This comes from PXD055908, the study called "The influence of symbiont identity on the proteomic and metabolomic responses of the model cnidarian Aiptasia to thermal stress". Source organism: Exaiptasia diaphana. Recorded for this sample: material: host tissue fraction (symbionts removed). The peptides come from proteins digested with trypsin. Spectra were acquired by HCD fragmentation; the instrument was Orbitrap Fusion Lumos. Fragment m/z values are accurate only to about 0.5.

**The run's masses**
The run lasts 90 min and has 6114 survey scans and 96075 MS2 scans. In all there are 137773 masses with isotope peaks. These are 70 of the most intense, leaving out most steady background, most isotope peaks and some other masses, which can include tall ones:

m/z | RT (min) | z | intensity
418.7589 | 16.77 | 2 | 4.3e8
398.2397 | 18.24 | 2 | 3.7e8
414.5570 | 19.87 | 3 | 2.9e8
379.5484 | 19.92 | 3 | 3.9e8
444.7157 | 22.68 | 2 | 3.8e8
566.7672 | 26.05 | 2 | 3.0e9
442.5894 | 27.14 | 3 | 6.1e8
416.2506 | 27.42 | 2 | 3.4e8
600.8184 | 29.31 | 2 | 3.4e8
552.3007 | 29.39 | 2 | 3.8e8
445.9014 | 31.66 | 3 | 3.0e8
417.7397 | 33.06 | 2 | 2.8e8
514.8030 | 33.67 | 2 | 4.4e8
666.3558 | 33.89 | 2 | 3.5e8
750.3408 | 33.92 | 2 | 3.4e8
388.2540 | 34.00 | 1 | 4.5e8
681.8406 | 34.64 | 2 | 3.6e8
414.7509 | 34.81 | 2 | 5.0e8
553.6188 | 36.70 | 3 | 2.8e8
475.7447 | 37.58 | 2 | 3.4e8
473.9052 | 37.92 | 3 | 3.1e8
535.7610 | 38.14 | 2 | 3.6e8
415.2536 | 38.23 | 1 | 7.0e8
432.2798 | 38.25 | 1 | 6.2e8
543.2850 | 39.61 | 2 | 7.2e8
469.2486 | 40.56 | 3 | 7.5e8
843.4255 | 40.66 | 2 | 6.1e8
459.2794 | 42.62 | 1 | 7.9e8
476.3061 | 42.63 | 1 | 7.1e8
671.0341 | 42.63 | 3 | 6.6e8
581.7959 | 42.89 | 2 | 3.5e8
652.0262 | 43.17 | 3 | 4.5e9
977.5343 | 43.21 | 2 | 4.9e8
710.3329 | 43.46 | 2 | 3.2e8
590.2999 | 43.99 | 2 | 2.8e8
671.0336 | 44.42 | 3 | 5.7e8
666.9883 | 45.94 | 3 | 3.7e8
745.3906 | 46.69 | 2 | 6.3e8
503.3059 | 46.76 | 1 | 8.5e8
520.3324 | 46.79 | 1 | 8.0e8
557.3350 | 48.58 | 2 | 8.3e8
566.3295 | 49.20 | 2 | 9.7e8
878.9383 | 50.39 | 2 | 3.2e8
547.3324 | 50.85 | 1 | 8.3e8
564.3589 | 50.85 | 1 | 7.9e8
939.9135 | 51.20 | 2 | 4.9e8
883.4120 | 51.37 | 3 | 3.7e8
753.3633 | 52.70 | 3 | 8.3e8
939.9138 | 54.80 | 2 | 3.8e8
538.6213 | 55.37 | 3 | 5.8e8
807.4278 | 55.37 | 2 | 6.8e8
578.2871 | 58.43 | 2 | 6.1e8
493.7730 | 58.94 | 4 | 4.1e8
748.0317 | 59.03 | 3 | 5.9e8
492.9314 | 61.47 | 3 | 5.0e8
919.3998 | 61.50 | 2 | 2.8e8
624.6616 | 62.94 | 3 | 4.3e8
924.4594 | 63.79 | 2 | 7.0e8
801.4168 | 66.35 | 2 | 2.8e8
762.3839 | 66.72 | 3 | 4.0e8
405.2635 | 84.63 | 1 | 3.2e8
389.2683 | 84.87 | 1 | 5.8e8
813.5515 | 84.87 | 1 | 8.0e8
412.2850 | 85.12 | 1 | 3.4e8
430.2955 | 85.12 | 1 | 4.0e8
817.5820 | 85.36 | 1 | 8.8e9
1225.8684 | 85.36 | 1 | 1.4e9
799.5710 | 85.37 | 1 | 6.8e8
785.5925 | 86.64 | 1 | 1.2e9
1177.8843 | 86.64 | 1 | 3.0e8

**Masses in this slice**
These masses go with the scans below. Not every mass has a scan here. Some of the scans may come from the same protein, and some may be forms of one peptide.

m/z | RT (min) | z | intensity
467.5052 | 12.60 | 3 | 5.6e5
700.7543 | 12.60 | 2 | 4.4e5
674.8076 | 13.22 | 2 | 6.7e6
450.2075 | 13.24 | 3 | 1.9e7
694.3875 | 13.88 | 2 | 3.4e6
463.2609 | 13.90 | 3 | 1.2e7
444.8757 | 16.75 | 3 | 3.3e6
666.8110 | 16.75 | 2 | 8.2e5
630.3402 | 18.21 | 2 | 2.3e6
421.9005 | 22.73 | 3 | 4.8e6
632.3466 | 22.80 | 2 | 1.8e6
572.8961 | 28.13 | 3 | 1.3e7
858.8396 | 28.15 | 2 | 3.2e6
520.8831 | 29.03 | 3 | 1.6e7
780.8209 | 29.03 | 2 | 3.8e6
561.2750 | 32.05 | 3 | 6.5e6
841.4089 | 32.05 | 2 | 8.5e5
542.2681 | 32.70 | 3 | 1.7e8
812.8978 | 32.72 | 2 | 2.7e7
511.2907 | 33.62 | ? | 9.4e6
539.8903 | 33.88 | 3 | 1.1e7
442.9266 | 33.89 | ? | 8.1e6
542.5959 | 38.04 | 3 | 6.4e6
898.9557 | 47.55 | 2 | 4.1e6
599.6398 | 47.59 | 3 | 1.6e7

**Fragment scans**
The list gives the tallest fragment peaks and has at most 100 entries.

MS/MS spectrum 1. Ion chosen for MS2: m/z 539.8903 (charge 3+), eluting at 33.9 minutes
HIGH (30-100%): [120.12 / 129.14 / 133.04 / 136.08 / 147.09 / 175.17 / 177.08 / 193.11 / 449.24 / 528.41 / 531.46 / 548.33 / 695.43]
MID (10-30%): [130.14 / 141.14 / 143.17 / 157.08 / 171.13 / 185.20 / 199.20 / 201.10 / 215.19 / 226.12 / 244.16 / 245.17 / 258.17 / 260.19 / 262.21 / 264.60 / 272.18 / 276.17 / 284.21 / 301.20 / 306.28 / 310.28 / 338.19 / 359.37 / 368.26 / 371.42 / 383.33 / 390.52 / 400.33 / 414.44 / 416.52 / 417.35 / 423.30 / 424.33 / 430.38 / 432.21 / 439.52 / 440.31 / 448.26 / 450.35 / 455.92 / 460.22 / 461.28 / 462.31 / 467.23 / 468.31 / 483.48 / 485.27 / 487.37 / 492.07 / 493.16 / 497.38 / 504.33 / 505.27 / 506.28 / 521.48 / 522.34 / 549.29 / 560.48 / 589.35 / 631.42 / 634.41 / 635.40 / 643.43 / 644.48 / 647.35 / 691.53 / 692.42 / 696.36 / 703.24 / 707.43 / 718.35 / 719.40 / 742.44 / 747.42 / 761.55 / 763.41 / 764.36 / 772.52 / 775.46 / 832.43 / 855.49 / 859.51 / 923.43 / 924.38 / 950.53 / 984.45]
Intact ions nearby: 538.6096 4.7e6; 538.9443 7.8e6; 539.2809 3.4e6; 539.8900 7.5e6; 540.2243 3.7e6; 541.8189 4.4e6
Annotated peaks: 120.12 -> imm(F), 136.08 -> imm(Y), 175.17 -> y1, 177.08 -> a1, 272.18 -> y2-17, 368.26 -> b2, 432.21 -> y3-17, 449.24 -> y3, 450.35 -> y3 isotope, 462.31 -> b6(2+), 505.27 -> b3, 548.33 -> y4, 549.29 -> y4 isotope, 634.41 -> b4, 695.43 -> y5, 696.36 -> y5 isotope, 707.43 -> y10(2+), 763.41 -> b5, 764.36 -> b5 isotope, 855.49 -> y6, 923.43 -> b6, 924.38 -> b6 isotope, 984.45 -> y7
Assignment: [Carbamidomethyl]-FYHEEC[Carbamidomethyl]FVC[Carbamidomethyl]NR, probability 0.60; alternatively FYH[Carbamidomethyl]EEC[Carbamidomethyl]FVC[Carbamidomethyl]NR, probability 0.20; alternatively FYHE[Carbamidomethyl]EC[Carbamidomethyl]FVC[Carbamidomethyl]NR, probability 0.05
Positional isomers that this scan does not fully resolve.

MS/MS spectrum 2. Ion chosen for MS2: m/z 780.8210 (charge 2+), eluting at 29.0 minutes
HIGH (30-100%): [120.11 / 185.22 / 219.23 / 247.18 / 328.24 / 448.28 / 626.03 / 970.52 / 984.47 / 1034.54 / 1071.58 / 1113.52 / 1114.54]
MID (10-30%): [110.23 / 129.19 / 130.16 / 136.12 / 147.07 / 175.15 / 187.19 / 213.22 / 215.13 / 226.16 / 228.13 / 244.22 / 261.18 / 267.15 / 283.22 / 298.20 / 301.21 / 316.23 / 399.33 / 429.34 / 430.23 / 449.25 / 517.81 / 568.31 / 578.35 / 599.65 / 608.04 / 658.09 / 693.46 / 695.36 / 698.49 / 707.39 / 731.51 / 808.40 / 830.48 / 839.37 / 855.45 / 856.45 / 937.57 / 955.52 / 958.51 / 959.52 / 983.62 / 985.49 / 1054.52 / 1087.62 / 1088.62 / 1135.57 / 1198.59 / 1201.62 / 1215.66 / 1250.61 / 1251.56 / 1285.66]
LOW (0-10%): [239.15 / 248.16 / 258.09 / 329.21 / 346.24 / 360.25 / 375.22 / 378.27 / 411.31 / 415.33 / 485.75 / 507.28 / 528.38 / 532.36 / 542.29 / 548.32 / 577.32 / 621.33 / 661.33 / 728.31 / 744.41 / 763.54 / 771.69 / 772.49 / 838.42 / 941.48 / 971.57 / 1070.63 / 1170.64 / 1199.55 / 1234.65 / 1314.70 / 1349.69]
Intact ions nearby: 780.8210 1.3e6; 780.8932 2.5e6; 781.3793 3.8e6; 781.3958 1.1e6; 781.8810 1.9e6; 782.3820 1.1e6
Annotated peaks: 110.23 -> imm(H), 136.12 -> imm(Y), 175.15 -> y1, 283.22 -> a2, 430.23 -> b3-18, 448.28 -> b3, 548.32 -> y4, 577.32 -> b4, 626.03 -> y9(2+), 695.36 -> y5, 707.39 -> y10(2+), 771.69 -> p-18(2+), 855.45 -> y6, 856.45 -> y6 isotope, 984.47 -> y7, 985.49 -> y7 isotope, 1113.52 -> y8, 1114.54 -> y8 isotope, 1250.61 -> y9, 1251.56 -> y9 isotope
Assignment: FYHEEC[Carbamidomethyl]FVC[Carbamidomethyl]NR, probability 0.99

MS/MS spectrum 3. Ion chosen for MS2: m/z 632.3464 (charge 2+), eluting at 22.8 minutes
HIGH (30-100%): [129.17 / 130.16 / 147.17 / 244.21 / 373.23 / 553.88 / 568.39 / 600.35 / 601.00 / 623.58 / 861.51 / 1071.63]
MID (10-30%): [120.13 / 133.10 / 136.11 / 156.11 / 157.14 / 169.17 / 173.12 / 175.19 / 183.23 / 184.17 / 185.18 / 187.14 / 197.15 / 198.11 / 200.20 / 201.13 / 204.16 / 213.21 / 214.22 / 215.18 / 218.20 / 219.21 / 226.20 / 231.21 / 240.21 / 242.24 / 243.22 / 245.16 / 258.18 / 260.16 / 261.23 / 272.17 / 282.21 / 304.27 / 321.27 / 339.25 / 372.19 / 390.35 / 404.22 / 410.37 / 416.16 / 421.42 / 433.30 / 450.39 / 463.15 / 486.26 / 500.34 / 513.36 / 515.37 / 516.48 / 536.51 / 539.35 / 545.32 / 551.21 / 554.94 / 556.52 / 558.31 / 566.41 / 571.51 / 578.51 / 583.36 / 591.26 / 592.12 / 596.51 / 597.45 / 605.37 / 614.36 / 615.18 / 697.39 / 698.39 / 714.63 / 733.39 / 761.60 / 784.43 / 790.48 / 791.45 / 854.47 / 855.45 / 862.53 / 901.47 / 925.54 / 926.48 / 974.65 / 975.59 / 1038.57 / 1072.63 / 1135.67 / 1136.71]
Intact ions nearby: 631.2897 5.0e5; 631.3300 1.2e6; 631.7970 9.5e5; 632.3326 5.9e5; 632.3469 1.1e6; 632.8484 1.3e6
Annotated peaks: 120.13 -> imm(F), 157.14 -> y1-18, 175.19 -> y1, 226.20 -> b2, 321.27 -> b3-18, 339.25 -> b3, 410.37 -> b4, 450.39 -> y3 or b5-17, 566.41 -> b6, 568.39 -> y10(2+), 623.58 -> p-18(2+), 698.39 -> y5, 854.47 -> y7, 855.45 -> y7 isotope, 925.54 -> y8 or b9-17, 1038.57 -> y9, 1071.63 -> b10-18, 1072.63 -> b10-18 isotope, 1135.67 -> y10, 1136.71 -> y10 isotope
Assignment: KPLAGVTFQM[Oxidation]R, probability 0.90

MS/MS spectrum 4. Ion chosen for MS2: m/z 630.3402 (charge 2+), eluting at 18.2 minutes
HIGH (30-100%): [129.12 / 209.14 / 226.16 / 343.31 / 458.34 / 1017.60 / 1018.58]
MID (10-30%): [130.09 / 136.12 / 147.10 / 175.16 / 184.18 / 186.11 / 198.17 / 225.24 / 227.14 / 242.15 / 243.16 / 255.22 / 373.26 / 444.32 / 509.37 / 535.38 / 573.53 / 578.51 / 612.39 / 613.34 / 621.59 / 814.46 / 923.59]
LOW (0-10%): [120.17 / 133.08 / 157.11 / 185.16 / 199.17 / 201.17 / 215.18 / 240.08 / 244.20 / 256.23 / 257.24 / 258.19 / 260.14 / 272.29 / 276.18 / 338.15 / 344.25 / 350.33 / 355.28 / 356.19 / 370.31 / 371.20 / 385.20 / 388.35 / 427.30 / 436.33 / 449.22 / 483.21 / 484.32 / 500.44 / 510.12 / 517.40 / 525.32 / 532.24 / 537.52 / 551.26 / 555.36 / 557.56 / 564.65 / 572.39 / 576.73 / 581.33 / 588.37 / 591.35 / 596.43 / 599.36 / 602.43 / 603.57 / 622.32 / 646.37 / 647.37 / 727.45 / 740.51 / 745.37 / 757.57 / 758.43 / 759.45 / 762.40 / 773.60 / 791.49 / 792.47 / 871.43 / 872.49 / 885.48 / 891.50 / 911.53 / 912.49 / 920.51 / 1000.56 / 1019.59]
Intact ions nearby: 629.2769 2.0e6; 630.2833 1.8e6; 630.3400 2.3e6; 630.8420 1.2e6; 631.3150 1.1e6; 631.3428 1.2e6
Annotated peaks: 120.17 -> imm(F), 129.12 -> y1-18, 147.10 -> y1, 215.18 -> a2, 225.24 -> b2-18, 226.16 -> b2-17, 242.15 -> y2-18, 243.16 -> b2, 260.14 -> y2, 370.31 -> y3-18, 371.20 -> y3-17, 388.35 -> y3, 509.37 -> y8(2+), 517.40 -> y4-18, 535.38 -> y4, 573.53 -> y9(2+), 621.59 -> p-18(2+), 646.37 -> y5-17, 791.49 -> y6, 920.51 -> y7, 1000.56 -> b8, 1017.60 -> y8, 1018.58 -> y8 isotope
Assignment: NKPEQQFQLK, probability 0.99

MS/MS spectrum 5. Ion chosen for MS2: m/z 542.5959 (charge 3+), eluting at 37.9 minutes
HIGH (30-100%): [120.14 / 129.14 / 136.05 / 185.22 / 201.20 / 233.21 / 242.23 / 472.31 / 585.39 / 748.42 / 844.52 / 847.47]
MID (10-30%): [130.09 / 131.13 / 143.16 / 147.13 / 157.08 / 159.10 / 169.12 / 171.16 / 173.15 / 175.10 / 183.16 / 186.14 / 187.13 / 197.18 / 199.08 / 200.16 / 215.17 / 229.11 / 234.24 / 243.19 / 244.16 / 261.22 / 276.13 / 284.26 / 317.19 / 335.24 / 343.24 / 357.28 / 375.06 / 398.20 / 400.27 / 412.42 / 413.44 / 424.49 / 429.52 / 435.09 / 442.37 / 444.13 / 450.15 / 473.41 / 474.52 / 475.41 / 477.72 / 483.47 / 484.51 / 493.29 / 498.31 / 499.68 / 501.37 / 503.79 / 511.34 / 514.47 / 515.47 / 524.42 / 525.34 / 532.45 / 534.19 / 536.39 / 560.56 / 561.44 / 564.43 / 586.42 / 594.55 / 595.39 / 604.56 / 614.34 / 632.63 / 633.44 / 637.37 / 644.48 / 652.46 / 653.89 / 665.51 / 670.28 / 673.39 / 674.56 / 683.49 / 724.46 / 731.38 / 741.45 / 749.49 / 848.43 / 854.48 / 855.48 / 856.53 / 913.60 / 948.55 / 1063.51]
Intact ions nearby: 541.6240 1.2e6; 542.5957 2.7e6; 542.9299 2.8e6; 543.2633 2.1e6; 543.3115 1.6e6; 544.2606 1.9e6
Annotated peaks: 120.14 -> imm(F), 136.05 -> imm(Y), 175.10 -> y1, 233.21 -> a2, 261.22 -> b2, 317.19 -> y2-18 or y7(3+), 335.24 -> y2, 472.31 -> y3, 473.41 -> y3 isotope, 532.45 -> y8(2+), 585.39 -> y4, 586.42 -> y4 isotope, 604.56 -> y10(2+), 683.49 -> y12(2+), 748.42 -> y5, 749.49 -> y5 isotope, 847.47 -> y6, 848.43 -> y6 isotope, 948.55 -> y7, 1063.51 -> y8
Assignment: FLTGSGN[Deamidated]TVYLHC[Carbamidomethyl]R, probability 0.98

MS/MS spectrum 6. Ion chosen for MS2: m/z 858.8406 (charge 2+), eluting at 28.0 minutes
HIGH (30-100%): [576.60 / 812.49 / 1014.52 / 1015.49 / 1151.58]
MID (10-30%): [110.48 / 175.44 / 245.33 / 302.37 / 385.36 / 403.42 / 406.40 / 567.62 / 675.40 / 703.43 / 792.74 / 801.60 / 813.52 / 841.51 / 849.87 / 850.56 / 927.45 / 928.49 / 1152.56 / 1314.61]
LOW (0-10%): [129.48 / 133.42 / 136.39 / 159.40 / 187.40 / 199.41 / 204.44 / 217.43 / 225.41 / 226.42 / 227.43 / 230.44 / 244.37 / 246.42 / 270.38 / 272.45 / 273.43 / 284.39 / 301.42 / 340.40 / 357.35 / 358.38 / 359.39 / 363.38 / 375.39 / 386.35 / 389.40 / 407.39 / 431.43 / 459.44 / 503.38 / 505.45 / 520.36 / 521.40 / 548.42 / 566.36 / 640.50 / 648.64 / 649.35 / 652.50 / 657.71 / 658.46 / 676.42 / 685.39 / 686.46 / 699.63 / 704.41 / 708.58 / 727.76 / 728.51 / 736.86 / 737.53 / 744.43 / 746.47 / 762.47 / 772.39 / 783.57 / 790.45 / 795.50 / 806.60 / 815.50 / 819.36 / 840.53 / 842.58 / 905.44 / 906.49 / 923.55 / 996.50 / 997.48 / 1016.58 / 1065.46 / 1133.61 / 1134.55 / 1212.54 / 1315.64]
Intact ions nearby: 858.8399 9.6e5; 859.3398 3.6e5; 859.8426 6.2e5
Annotated peaks: 110.48 -> imm(H), 136.39 -> imm(Y), 175.44 -> y1, 245.33 -> b2, 302.37 -> b3, 375.39 -> a4, 385.36 -> b4-18, 386.35 -> b4-18 isotope, 389.40 -> y3-17, 403.42 -> b4, 406.40 -> y3, 407.39 -> y3 isotope, 505.45 -> y4, 548.42 -> b5-18, 566.36 -> b5, 567.62 -> y9-18(2+), 576.60 -> y9(2+), 652.50 -> y5, 675.40 -> a6, 685.39 -> b6-18, 703.43 -> b6, 704.41 -> b6 isotope, 772.39 -> b7-18, 790.45 -> b7, 792.74 -> y13-18(2+), 795.50 -> y6-17, 801.60 -> y13(2+), 812.49 -> y6, 813.52 -> y6 isotope, 849.87 -> p-18(2+), 905.44 -> b8, 906.49 -> b8 isotope, 927.45 -> y7, 928.49 -> y7 isotope, 996.50 -> y8-18, 1014.52 -> y8, 1015.49 -> y8 isotope, 1065.46 -> b9, 1133.61 -> y9-18, 1134.55 -> y9-17, 1151.58 -> y9, 1152.56 -> y9 isotope, 1212.54 -> b10, 1314.61 -> y10, 1315.64 -> y10 isotope
Assignment: DEGTYHSDC[Carbamidomethyl]FVC[Carbamidomethyl]AR, probability 0.99

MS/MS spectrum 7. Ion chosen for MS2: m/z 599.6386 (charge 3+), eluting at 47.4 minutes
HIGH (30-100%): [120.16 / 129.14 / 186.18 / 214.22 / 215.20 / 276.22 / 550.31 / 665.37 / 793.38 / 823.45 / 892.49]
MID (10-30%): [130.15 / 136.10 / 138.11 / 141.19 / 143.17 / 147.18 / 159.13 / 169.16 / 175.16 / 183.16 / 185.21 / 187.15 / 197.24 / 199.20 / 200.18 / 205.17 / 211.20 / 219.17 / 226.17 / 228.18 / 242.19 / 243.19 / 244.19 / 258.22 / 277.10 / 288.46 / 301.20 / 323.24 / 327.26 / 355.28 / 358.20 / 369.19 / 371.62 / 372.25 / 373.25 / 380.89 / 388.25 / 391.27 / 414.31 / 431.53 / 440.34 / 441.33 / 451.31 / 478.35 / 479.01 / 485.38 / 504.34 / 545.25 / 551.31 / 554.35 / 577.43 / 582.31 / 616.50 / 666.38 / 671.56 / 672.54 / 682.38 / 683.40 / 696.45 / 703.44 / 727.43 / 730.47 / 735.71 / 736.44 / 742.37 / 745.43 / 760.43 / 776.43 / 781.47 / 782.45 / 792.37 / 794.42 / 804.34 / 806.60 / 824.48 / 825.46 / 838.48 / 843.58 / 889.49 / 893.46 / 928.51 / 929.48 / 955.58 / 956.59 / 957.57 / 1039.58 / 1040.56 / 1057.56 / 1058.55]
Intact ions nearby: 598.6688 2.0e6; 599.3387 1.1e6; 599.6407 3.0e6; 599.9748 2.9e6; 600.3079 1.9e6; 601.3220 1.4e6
Annotated peaks: 120.16 -> imm(F), 129.14 -> y1-18, 136.10 -> imm(Y), 147.18 -> y1, 186.18 -> a2, 214.22 -> b2, 276.22 -> y2, 327.26 -> b3, 391.27 -> y3, 554.35 -> y4, 665.37 -> y5-17, 666.38 -> y5-17 isotope, 671.56 -> y11(2+), 682.38 -> y5, 781.47 -> y6, 792.37 -> y13(2+), 928.51 -> y7, 929.48 -> y7 isotope, 1057.56 -> y8, 1058.55 -> y8 isotope
Assignment: NVLEGNIEFVKYDEK, probability 0.99

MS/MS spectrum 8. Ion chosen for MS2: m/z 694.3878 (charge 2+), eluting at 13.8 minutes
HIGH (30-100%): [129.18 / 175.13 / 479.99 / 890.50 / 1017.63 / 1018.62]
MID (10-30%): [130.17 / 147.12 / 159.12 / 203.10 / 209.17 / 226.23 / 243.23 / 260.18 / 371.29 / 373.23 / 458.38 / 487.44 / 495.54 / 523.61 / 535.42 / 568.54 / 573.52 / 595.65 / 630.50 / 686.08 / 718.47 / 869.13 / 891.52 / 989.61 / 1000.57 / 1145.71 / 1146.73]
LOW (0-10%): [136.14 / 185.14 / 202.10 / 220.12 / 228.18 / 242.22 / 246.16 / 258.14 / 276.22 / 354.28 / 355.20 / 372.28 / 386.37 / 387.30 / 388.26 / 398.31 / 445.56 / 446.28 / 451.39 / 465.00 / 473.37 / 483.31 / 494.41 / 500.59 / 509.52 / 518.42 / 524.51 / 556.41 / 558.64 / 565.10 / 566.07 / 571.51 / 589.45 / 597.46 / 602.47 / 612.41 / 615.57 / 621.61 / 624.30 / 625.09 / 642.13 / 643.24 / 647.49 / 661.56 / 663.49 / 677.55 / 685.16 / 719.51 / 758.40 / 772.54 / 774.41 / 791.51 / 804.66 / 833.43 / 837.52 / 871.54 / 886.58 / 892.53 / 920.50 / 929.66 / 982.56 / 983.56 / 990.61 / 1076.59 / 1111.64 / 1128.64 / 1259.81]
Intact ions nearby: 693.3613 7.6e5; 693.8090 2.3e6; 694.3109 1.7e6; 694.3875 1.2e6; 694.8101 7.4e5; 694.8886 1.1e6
Compared with scan 4, this peptide measures about 128.10 Da heavier. The peaks in common include that scan's y2, y3, y4, y6, y7, y8, y8(2+) and y9(2+). Moved by the same mass: that scan's b2 to 371.29 (b3 here), b8 to 1128.64 (b9 here).
Annotated peaks: 129.18 -> y1-18, 147.12 -> y1, 226.23 -> b2-17, 242.22 -> y2-18, 243.23 -> b2, 260.18 -> y2, 354.28 -> b3-17, 371.29 -> b3, 388.26 -> y3, 451.39 -> b4-17, 509.52 -> y8(2+), 518.42 -> y4-17, 535.42 -> y4, 573.52 -> y9(2+), 597.46 -> b5, 621.61 -> b10(2+) or y10-18(2+), 630.50 -> y10(2+), 663.49 -> y5, 774.41 -> y6-17, 791.51 -> y6, 920.50 -> y7, 982.56 -> b8-18, 1000.57 -> b8, 1017.63 -> y8, 1018.62 -> y8 isotope, 1111.64 -> b9-17, 1128.64 -> b9, 1145.71 -> y9, 1146.73 -> y9 isotope, 1259.81 -> y10
Assignment: KNKPEQQFQLK, probability 0.99

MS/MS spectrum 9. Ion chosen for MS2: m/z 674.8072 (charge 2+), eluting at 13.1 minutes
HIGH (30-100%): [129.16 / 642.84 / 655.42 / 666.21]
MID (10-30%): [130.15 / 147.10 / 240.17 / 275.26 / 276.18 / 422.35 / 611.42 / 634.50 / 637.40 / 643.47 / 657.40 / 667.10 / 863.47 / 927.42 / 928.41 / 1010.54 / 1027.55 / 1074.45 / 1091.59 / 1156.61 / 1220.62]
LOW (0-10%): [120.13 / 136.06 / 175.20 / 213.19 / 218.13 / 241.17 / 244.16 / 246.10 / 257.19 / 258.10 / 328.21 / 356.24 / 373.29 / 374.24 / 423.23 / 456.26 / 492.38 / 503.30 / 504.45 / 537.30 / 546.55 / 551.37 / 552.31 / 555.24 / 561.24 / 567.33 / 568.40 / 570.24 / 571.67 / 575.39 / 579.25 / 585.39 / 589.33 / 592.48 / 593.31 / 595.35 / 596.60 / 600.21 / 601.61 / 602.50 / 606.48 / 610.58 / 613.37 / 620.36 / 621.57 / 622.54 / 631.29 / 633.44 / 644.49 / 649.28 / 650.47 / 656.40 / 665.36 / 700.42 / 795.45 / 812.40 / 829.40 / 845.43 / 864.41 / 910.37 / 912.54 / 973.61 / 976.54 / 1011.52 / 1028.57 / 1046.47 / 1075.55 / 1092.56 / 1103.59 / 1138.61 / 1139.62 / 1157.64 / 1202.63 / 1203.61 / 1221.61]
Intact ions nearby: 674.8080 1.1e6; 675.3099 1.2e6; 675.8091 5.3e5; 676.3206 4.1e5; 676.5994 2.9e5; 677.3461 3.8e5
Annotated peaks: 120.13 -> imm(F), 129.16 -> y1-18, 136.06 -> imm(Y), 147.10 -> y1, 240.17 -> b2-18, 275.26 -> y2, 356.24 -> b3-17, 373.29 -> b3, 422.35 -> y3, 423.23 -> y3 isotope, 503.30 -> b4-17, 537.30 -> y4, 631.29 -> b5-18, 649.28 -> b5, 666.21 -> p-18(2+), 700.42 -> y5, 829.40 -> y6, 910.37 -> b7-17, 927.42 -> b7, 928.41 -> b7 isotope, 976.54 -> y7, 1046.47 -> a8, 1074.45 -> b8, 1075.55 -> b8 isotope, 1091.59 -> y8, 1092.56 -> y8 isotope, 1202.63 -> b9, 1220.62 -> y9, 1221.61 -> y9 isotope
Assignment: KEDM[Oxidation]EYDFKK, probability 0.99

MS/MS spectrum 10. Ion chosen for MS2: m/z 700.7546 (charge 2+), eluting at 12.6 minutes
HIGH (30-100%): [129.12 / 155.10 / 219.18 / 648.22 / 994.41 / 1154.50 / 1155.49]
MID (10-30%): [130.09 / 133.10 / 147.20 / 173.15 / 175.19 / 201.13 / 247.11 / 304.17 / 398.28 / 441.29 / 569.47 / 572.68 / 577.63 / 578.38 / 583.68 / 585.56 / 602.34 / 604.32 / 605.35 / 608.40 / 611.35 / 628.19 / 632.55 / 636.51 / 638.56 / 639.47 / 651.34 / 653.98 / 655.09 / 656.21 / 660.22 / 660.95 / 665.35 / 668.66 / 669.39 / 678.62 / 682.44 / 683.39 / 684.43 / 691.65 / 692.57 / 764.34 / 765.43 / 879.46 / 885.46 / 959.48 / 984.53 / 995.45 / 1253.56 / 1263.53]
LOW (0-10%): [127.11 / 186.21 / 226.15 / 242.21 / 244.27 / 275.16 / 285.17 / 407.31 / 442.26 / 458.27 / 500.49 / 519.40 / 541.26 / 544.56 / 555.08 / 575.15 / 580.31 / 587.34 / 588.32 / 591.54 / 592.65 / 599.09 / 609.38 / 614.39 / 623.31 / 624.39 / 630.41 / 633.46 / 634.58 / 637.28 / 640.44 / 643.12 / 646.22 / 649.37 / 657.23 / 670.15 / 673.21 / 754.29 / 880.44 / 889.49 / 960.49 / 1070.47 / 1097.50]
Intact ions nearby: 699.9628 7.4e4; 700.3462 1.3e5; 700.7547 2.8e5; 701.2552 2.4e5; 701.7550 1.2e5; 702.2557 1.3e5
Annotated peaks: 175.19 -> y1, 219.18 -> a2, 247.11 -> b2, 304.17 -> y2, 407.31 -> b3, 441.29 -> y3, 442.26 -> y3 isotope, 587.34 -> y4-17, 604.32 -> y4, 764.34 -> y5, 765.43 -> y5 isotope, 879.46 -> y6, 880.44 -> y6 isotope, 994.41 -> y7, 995.45 -> y7 isotope, 1097.50 -> b8, 1154.50 -> y8, 1155.49 -> y8 isotope, 1253.56 -> y9
Assignment: M[Oxidation]VC[Carbamidomethyl]DDC[Carbamidomethyl]YHER, probability 0.99

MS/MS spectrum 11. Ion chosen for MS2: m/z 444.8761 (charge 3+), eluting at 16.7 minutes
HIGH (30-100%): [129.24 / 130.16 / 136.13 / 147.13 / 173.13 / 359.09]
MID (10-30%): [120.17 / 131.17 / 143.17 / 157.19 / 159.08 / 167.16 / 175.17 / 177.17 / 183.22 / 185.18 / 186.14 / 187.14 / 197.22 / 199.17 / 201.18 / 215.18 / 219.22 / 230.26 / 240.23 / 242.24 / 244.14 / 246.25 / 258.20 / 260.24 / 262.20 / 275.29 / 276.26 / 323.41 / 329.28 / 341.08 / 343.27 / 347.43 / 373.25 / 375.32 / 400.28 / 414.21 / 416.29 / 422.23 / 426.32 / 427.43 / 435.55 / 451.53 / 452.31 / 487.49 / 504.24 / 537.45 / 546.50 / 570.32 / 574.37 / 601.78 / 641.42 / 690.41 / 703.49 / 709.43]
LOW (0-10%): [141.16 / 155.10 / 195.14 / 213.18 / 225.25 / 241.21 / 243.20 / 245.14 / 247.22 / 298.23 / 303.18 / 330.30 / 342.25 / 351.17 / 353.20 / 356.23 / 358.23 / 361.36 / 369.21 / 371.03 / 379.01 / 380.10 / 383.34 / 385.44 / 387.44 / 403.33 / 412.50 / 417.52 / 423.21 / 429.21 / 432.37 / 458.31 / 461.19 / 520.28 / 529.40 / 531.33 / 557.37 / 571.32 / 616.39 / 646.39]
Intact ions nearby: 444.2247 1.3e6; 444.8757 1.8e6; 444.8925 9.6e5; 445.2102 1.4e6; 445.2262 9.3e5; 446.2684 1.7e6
Compared with scan 9, the neutral mass is about 15.99 Da lighter. The peaks in common include scan 9's b3, y1, y2, y3 and y4.
Annotated peaks: 120.17 -> imm(F), 136.13 -> imm(Y), 147.13 -> y1, 275.29 -> y2, 373.25 -> b3, 422.23 -> y3, 504.24 -> b4, 537.45 -> y4
Assignment: KEDMEYDFKK, probability 0.99

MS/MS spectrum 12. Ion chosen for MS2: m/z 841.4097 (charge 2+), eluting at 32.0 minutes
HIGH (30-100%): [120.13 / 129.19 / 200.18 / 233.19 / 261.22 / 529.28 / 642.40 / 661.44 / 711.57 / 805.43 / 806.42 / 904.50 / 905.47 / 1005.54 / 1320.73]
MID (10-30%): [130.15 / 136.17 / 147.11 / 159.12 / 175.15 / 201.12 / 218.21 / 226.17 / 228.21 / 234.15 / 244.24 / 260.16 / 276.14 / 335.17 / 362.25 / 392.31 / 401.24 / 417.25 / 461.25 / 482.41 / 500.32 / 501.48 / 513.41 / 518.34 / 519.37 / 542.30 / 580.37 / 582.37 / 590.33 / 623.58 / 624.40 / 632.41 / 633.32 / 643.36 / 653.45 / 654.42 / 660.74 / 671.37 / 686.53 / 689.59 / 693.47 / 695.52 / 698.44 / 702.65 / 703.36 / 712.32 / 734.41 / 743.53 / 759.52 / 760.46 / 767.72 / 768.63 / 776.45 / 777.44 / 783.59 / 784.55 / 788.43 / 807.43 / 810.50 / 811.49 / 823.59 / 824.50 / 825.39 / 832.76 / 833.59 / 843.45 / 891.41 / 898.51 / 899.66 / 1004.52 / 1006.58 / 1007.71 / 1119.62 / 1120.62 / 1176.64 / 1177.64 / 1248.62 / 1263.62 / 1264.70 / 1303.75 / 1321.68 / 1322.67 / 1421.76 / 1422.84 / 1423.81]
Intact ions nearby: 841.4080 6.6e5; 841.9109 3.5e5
Against scan 5, the neutral mass is about 56.04 Da heavier. The peaks in common include scan 5's b2, y1 and y2. Shifted by that mass, divided by the ion's charge: scan 5's y8 to 1119.62, y10(2+) to 632.41, y12(2+) to 711.57.
Annotated peaks: 136.17 -> imm(Y), 175.15 -> y1, 233.19 -> a2, 261.22 -> b2, 335.17 -> y2, 362.25 -> b3, 401.24 -> b4-18, 529.28 -> y3, 632.41 -> y10(2+), 642.40 -> y4, 711.57 -> y12(2+), 788.43 -> y5-17, 805.43 -> y5, 806.42 -> y5 isotope, 904.50 -> y6, 1005.54 -> y7, 1006.58 -> y7 isotope, 1119.62 -> y8, 1120.62 -> y8 isotope, 1176.64 -> y9, 1263.62 -> y10, 1264.70 -> y10 isotope, 1320.73 -> y11, 1321.68 -> y11 isotope, 1421.76 -> y12, 1422.84 -> y12 isotope
Assignment: FLTGSGNTVYLH[Carbamidomethyl]C[Carbamidomethyl]R, probability 0.90

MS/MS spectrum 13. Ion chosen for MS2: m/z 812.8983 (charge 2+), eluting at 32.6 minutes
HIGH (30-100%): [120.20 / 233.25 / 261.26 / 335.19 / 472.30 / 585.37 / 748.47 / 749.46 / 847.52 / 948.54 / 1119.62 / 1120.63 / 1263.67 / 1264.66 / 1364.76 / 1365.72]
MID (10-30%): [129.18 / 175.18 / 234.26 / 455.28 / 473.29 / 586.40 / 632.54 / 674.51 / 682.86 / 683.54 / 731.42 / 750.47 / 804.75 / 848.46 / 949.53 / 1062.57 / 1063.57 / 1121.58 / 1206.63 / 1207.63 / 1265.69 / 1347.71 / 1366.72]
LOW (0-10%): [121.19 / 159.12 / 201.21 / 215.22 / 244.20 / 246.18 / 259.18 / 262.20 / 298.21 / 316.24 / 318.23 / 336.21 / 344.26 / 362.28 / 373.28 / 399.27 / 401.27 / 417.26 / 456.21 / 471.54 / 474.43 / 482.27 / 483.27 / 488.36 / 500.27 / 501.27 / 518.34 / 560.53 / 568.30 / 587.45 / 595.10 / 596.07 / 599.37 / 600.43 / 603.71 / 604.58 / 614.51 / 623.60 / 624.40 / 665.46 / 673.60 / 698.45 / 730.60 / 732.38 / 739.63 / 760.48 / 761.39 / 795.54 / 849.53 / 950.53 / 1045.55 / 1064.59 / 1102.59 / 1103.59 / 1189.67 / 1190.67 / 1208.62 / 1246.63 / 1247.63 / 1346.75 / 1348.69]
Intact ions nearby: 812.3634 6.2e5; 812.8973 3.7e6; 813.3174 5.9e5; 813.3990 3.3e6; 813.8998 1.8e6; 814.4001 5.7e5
Against scan 12, this peptide measures about 57.02 Da lighter. Recurring here: that scan's b2, b3, y1 and y2. Moved by the same mass: scan 12's y3 to 472.30, y4 to 585.37, y5 to 748.47, y6 to 847.52, y7 to 948.54.
Annotated peaks: 175.18 -> y1, 233.25 -> a2, 261.26 -> b2, 318.23 -> y2-17, 335.19 -> y2, 344.26 -> b3-18, 362.28 -> b3, 401.27 -> b4-18, 455.28 -> y3-17, 472.30 -> y3, 473.29 -> y3 isotope, 488.36 -> b5-18, 560.53 -> y9(2+), 568.30 -> y4-17, 585.37 -> y4, 586.40 -> y4 isotope, 595.10 -> y10-18(2+), 632.54 -> y11(2+), 682.86 -> y12(2+), 731.42 -> y5-17, 732.38 -> y5-17 isotope, 739.63 -> y13(2+), 748.47 -> y5, 749.46 -> y5 isotope, 760.48 -> b8-18, 804.75 -> p-17(2+), 847.52 -> y6, 848.46 -> y6 isotope, 948.54 -> y7, 949.53 -> y7 isotope, 1045.55 -> y8-17, 1062.57 -> y8, 1063.57 -> y8 isotope, 1102.59 -> y9-17, 1103.59 -> y9-17 isotope, 1119.62 -> y9, 1120.63 -> y9 isotope, 1189.67 -> y10-17, 1206.63 -> y10, 1207.63 -> y10 isotope, 1246.63 -> y11-17, 1247.63 -> y11-17 isotope, 1263.67 -> y11, 1264.66 -> y11 isotope, 1346.75 -> y12-18, 1347.71 -> y12-17, 1348.69 -> y12-17 isotope, 1364.76 -> y12, 1365.72 -> y12 isotope
Assignment: FLTGSGNTVYLHC[Carbamidomethyl]R, probability 0.99

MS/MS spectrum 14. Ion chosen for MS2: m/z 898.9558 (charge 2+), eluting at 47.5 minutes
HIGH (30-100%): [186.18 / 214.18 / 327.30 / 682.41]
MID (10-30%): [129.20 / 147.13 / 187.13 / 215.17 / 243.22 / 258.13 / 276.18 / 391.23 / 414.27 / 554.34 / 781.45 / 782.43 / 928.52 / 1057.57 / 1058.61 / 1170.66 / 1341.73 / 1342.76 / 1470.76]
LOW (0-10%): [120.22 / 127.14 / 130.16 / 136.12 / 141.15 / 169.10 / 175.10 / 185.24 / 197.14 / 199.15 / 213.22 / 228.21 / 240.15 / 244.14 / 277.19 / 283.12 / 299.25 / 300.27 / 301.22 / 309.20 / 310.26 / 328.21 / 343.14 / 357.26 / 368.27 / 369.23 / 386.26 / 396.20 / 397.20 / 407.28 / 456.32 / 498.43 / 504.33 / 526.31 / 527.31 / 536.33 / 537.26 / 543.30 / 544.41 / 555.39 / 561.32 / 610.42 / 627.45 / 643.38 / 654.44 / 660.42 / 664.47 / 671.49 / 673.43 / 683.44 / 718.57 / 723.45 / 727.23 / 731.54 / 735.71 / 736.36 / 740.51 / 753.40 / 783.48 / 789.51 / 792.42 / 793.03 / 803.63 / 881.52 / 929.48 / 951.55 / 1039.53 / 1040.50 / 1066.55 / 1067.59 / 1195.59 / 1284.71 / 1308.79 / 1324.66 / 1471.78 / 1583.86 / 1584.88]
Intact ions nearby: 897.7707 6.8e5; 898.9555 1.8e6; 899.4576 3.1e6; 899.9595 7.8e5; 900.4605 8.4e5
Same neutral mass as scan 7, at another charge and at about the same time. The peaks in common include that scan's y3, y4, y5, y6, y7, y8, y11(2+) and y13(2+).
Annotated peaks: 120.22 -> imm(F), 129.20 -> y1-18, 136.12 -> imm(Y), 147.13 -> y1, 186.18 -> a2, 197.14 -> b2-17, 214.18 -> b2, 258.13 -> y2-18, 276.18 -> y2, 299.25 -> a3, 309.20 -> b3-18, 310.26 -> b3-17, 327.30 -> b3, 391.23 -> y3, 456.32 -> b4, 536.33 -> y4-18, 554.34 -> y4, 555.39 -> y4 isotope, 610.42 -> b6-17, 627.45 -> b6, 664.47 -> y5-18, 671.49 -> y11(2+), 682.41 -> y5, 683.44 -> y5 isotope, 723.45 -> b7-17, 740.51 -> b7, 781.45 -> y6, 792.42 -> y13(2+), 928.52 -> y7, 929.48 -> y7 isotope, 1039.53 -> y8-18, 1057.57 -> y8, 1058.61 -> y8 isotope, 1170.66 -> y9, 1284.71 -> y10, 1324.66 -> y11-17, 1341.73 -> y11, 1342.76 -> y11 isotope, 1470.76 -> y12, 1471.78 -> y12 isotope, 1583.86 -> y13, 1584.88 -> y13 isotope
Assignment: NVLEGNIEFVKYDEK, probability 0.99

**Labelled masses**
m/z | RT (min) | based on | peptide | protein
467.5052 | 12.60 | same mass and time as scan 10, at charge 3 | M[Oxidation]VC[Carbamidomethyl]DDC[Carbamidomethyl]YHER | LIM zinc-binding domain-containing protein (A0A913WX82)
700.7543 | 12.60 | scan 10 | M[Oxidation]VC[Carbamidomethyl]DDC[Carbamidomethyl]YHER | LIM zinc-binding domain-containing protein (A0A913WX82)
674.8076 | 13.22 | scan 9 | KEDM[Oxidation]EYDFKK | ZP domain-containing protein (A0A913X4J0)
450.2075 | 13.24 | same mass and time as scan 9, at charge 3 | KEDM[Oxidation]EYDFKK | ZP domain-containing protein (A0A913X4J0)
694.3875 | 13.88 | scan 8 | KNKPEQQFQLK | ZP domain-containing protein (A0A913X4J0)
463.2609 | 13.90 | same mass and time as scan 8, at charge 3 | KNKPEQQFQLK | ZP domain-containing protein (A0A913X4J0)
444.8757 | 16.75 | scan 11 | KEDMEYDFKK | ZP domain-containing protein (A0A913X4J0)
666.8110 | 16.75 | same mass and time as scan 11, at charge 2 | KEDMEYDFKK | ZP domain-containing protein (A0A913X4J0)
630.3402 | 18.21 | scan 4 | NKPEQQFQLK | ZP domain-containing protein (A0A913X4J0)
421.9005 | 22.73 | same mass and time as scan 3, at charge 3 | KPLAGVTFQM[Oxidation]R | LIM zinc-binding domain-containing protein (A0A913WX82)
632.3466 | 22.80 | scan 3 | KPLAGVTFQM[Oxidation]R | LIM zinc-binding domain-containing protein (A0A913WX82)
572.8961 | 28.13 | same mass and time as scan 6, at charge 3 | DEGTYHSDC[Carbamidomethyl]FVC[Carbamidomethyl]AR | LIM zinc-binding domain-containing protein (A0A913WX82)
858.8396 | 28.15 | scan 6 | DEGTYHSDC[Carbamidomethyl]FVC[Carbamidomethyl]AR | LIM zinc-binding domain-containing protein (A0A913WX82)
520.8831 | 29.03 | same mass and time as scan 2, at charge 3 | FYHEEC[Carbamidomethyl]FVC[Carbamidomethyl]NR | LIM zinc-binding domain-containing protein (A0A913WX82)
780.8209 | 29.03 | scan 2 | FYHEEC[Carbamidomethyl]FVC[Carbamidomethyl]NR | LIM zinc-binding domain-containing protein (A0A913WX82)
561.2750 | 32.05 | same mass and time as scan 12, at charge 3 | FLTGSGNTVYLH[Carbamidomethyl]C[Carbamidomethyl]R | ZP domain-containing protein (A0A913X4J0)
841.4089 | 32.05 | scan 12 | FLTGSGNTVYLH[Carbamidomethyl]C[Carbamidomethyl]R | ZP domain-containing protein (A0A913X4J0)
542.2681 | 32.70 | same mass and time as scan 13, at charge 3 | FLTGSGNTVYLHC[Carbamidomethyl]R | ZP domain-containing protein (A0A913X4J0)
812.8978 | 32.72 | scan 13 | FLTGSGNTVYLHC[Carbamidomethyl]R | ZP domain-containing protein (A0A913X4J0)
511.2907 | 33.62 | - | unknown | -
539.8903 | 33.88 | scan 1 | [Carbamidomethyl]-FYHEEC[Carbamidomethyl]FVC[Carbamidomethyl]NR (site uncertain) | LIM zinc-binding domain-containing protein (A0A913WX82)
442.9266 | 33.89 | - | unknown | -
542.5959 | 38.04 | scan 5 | FLTGSGN[Deamidated]TVYLHC[Carbamidomethyl]R | ZP domain-containing protein (A0A913X4J0)
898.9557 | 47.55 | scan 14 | NVLEGNIEFVKYDEK | LIM zinc-binding domain-containing protein (A0A913WX82)
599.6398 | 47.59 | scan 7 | NVLEGNIEFVKYDEK | LIM zinc-binding domain-containing protein (A0A913WX82)

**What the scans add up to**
- Scans 1, 2, 3, 6, 7, 10 and 14: 5 peptides of LIM zinc-binding domain-containing protein (A0A913WX82). These scans cover residues 36-46, 81-94, 111-120 and 130-155 of its 180 residues.
- Scans 4, 5, 8, 9, 11, 12 and 13: 4 peptides of ZP domain-containing protein (A0A913X4J0). These scans cover residues 229-248 and 252-265 of its 376 residues.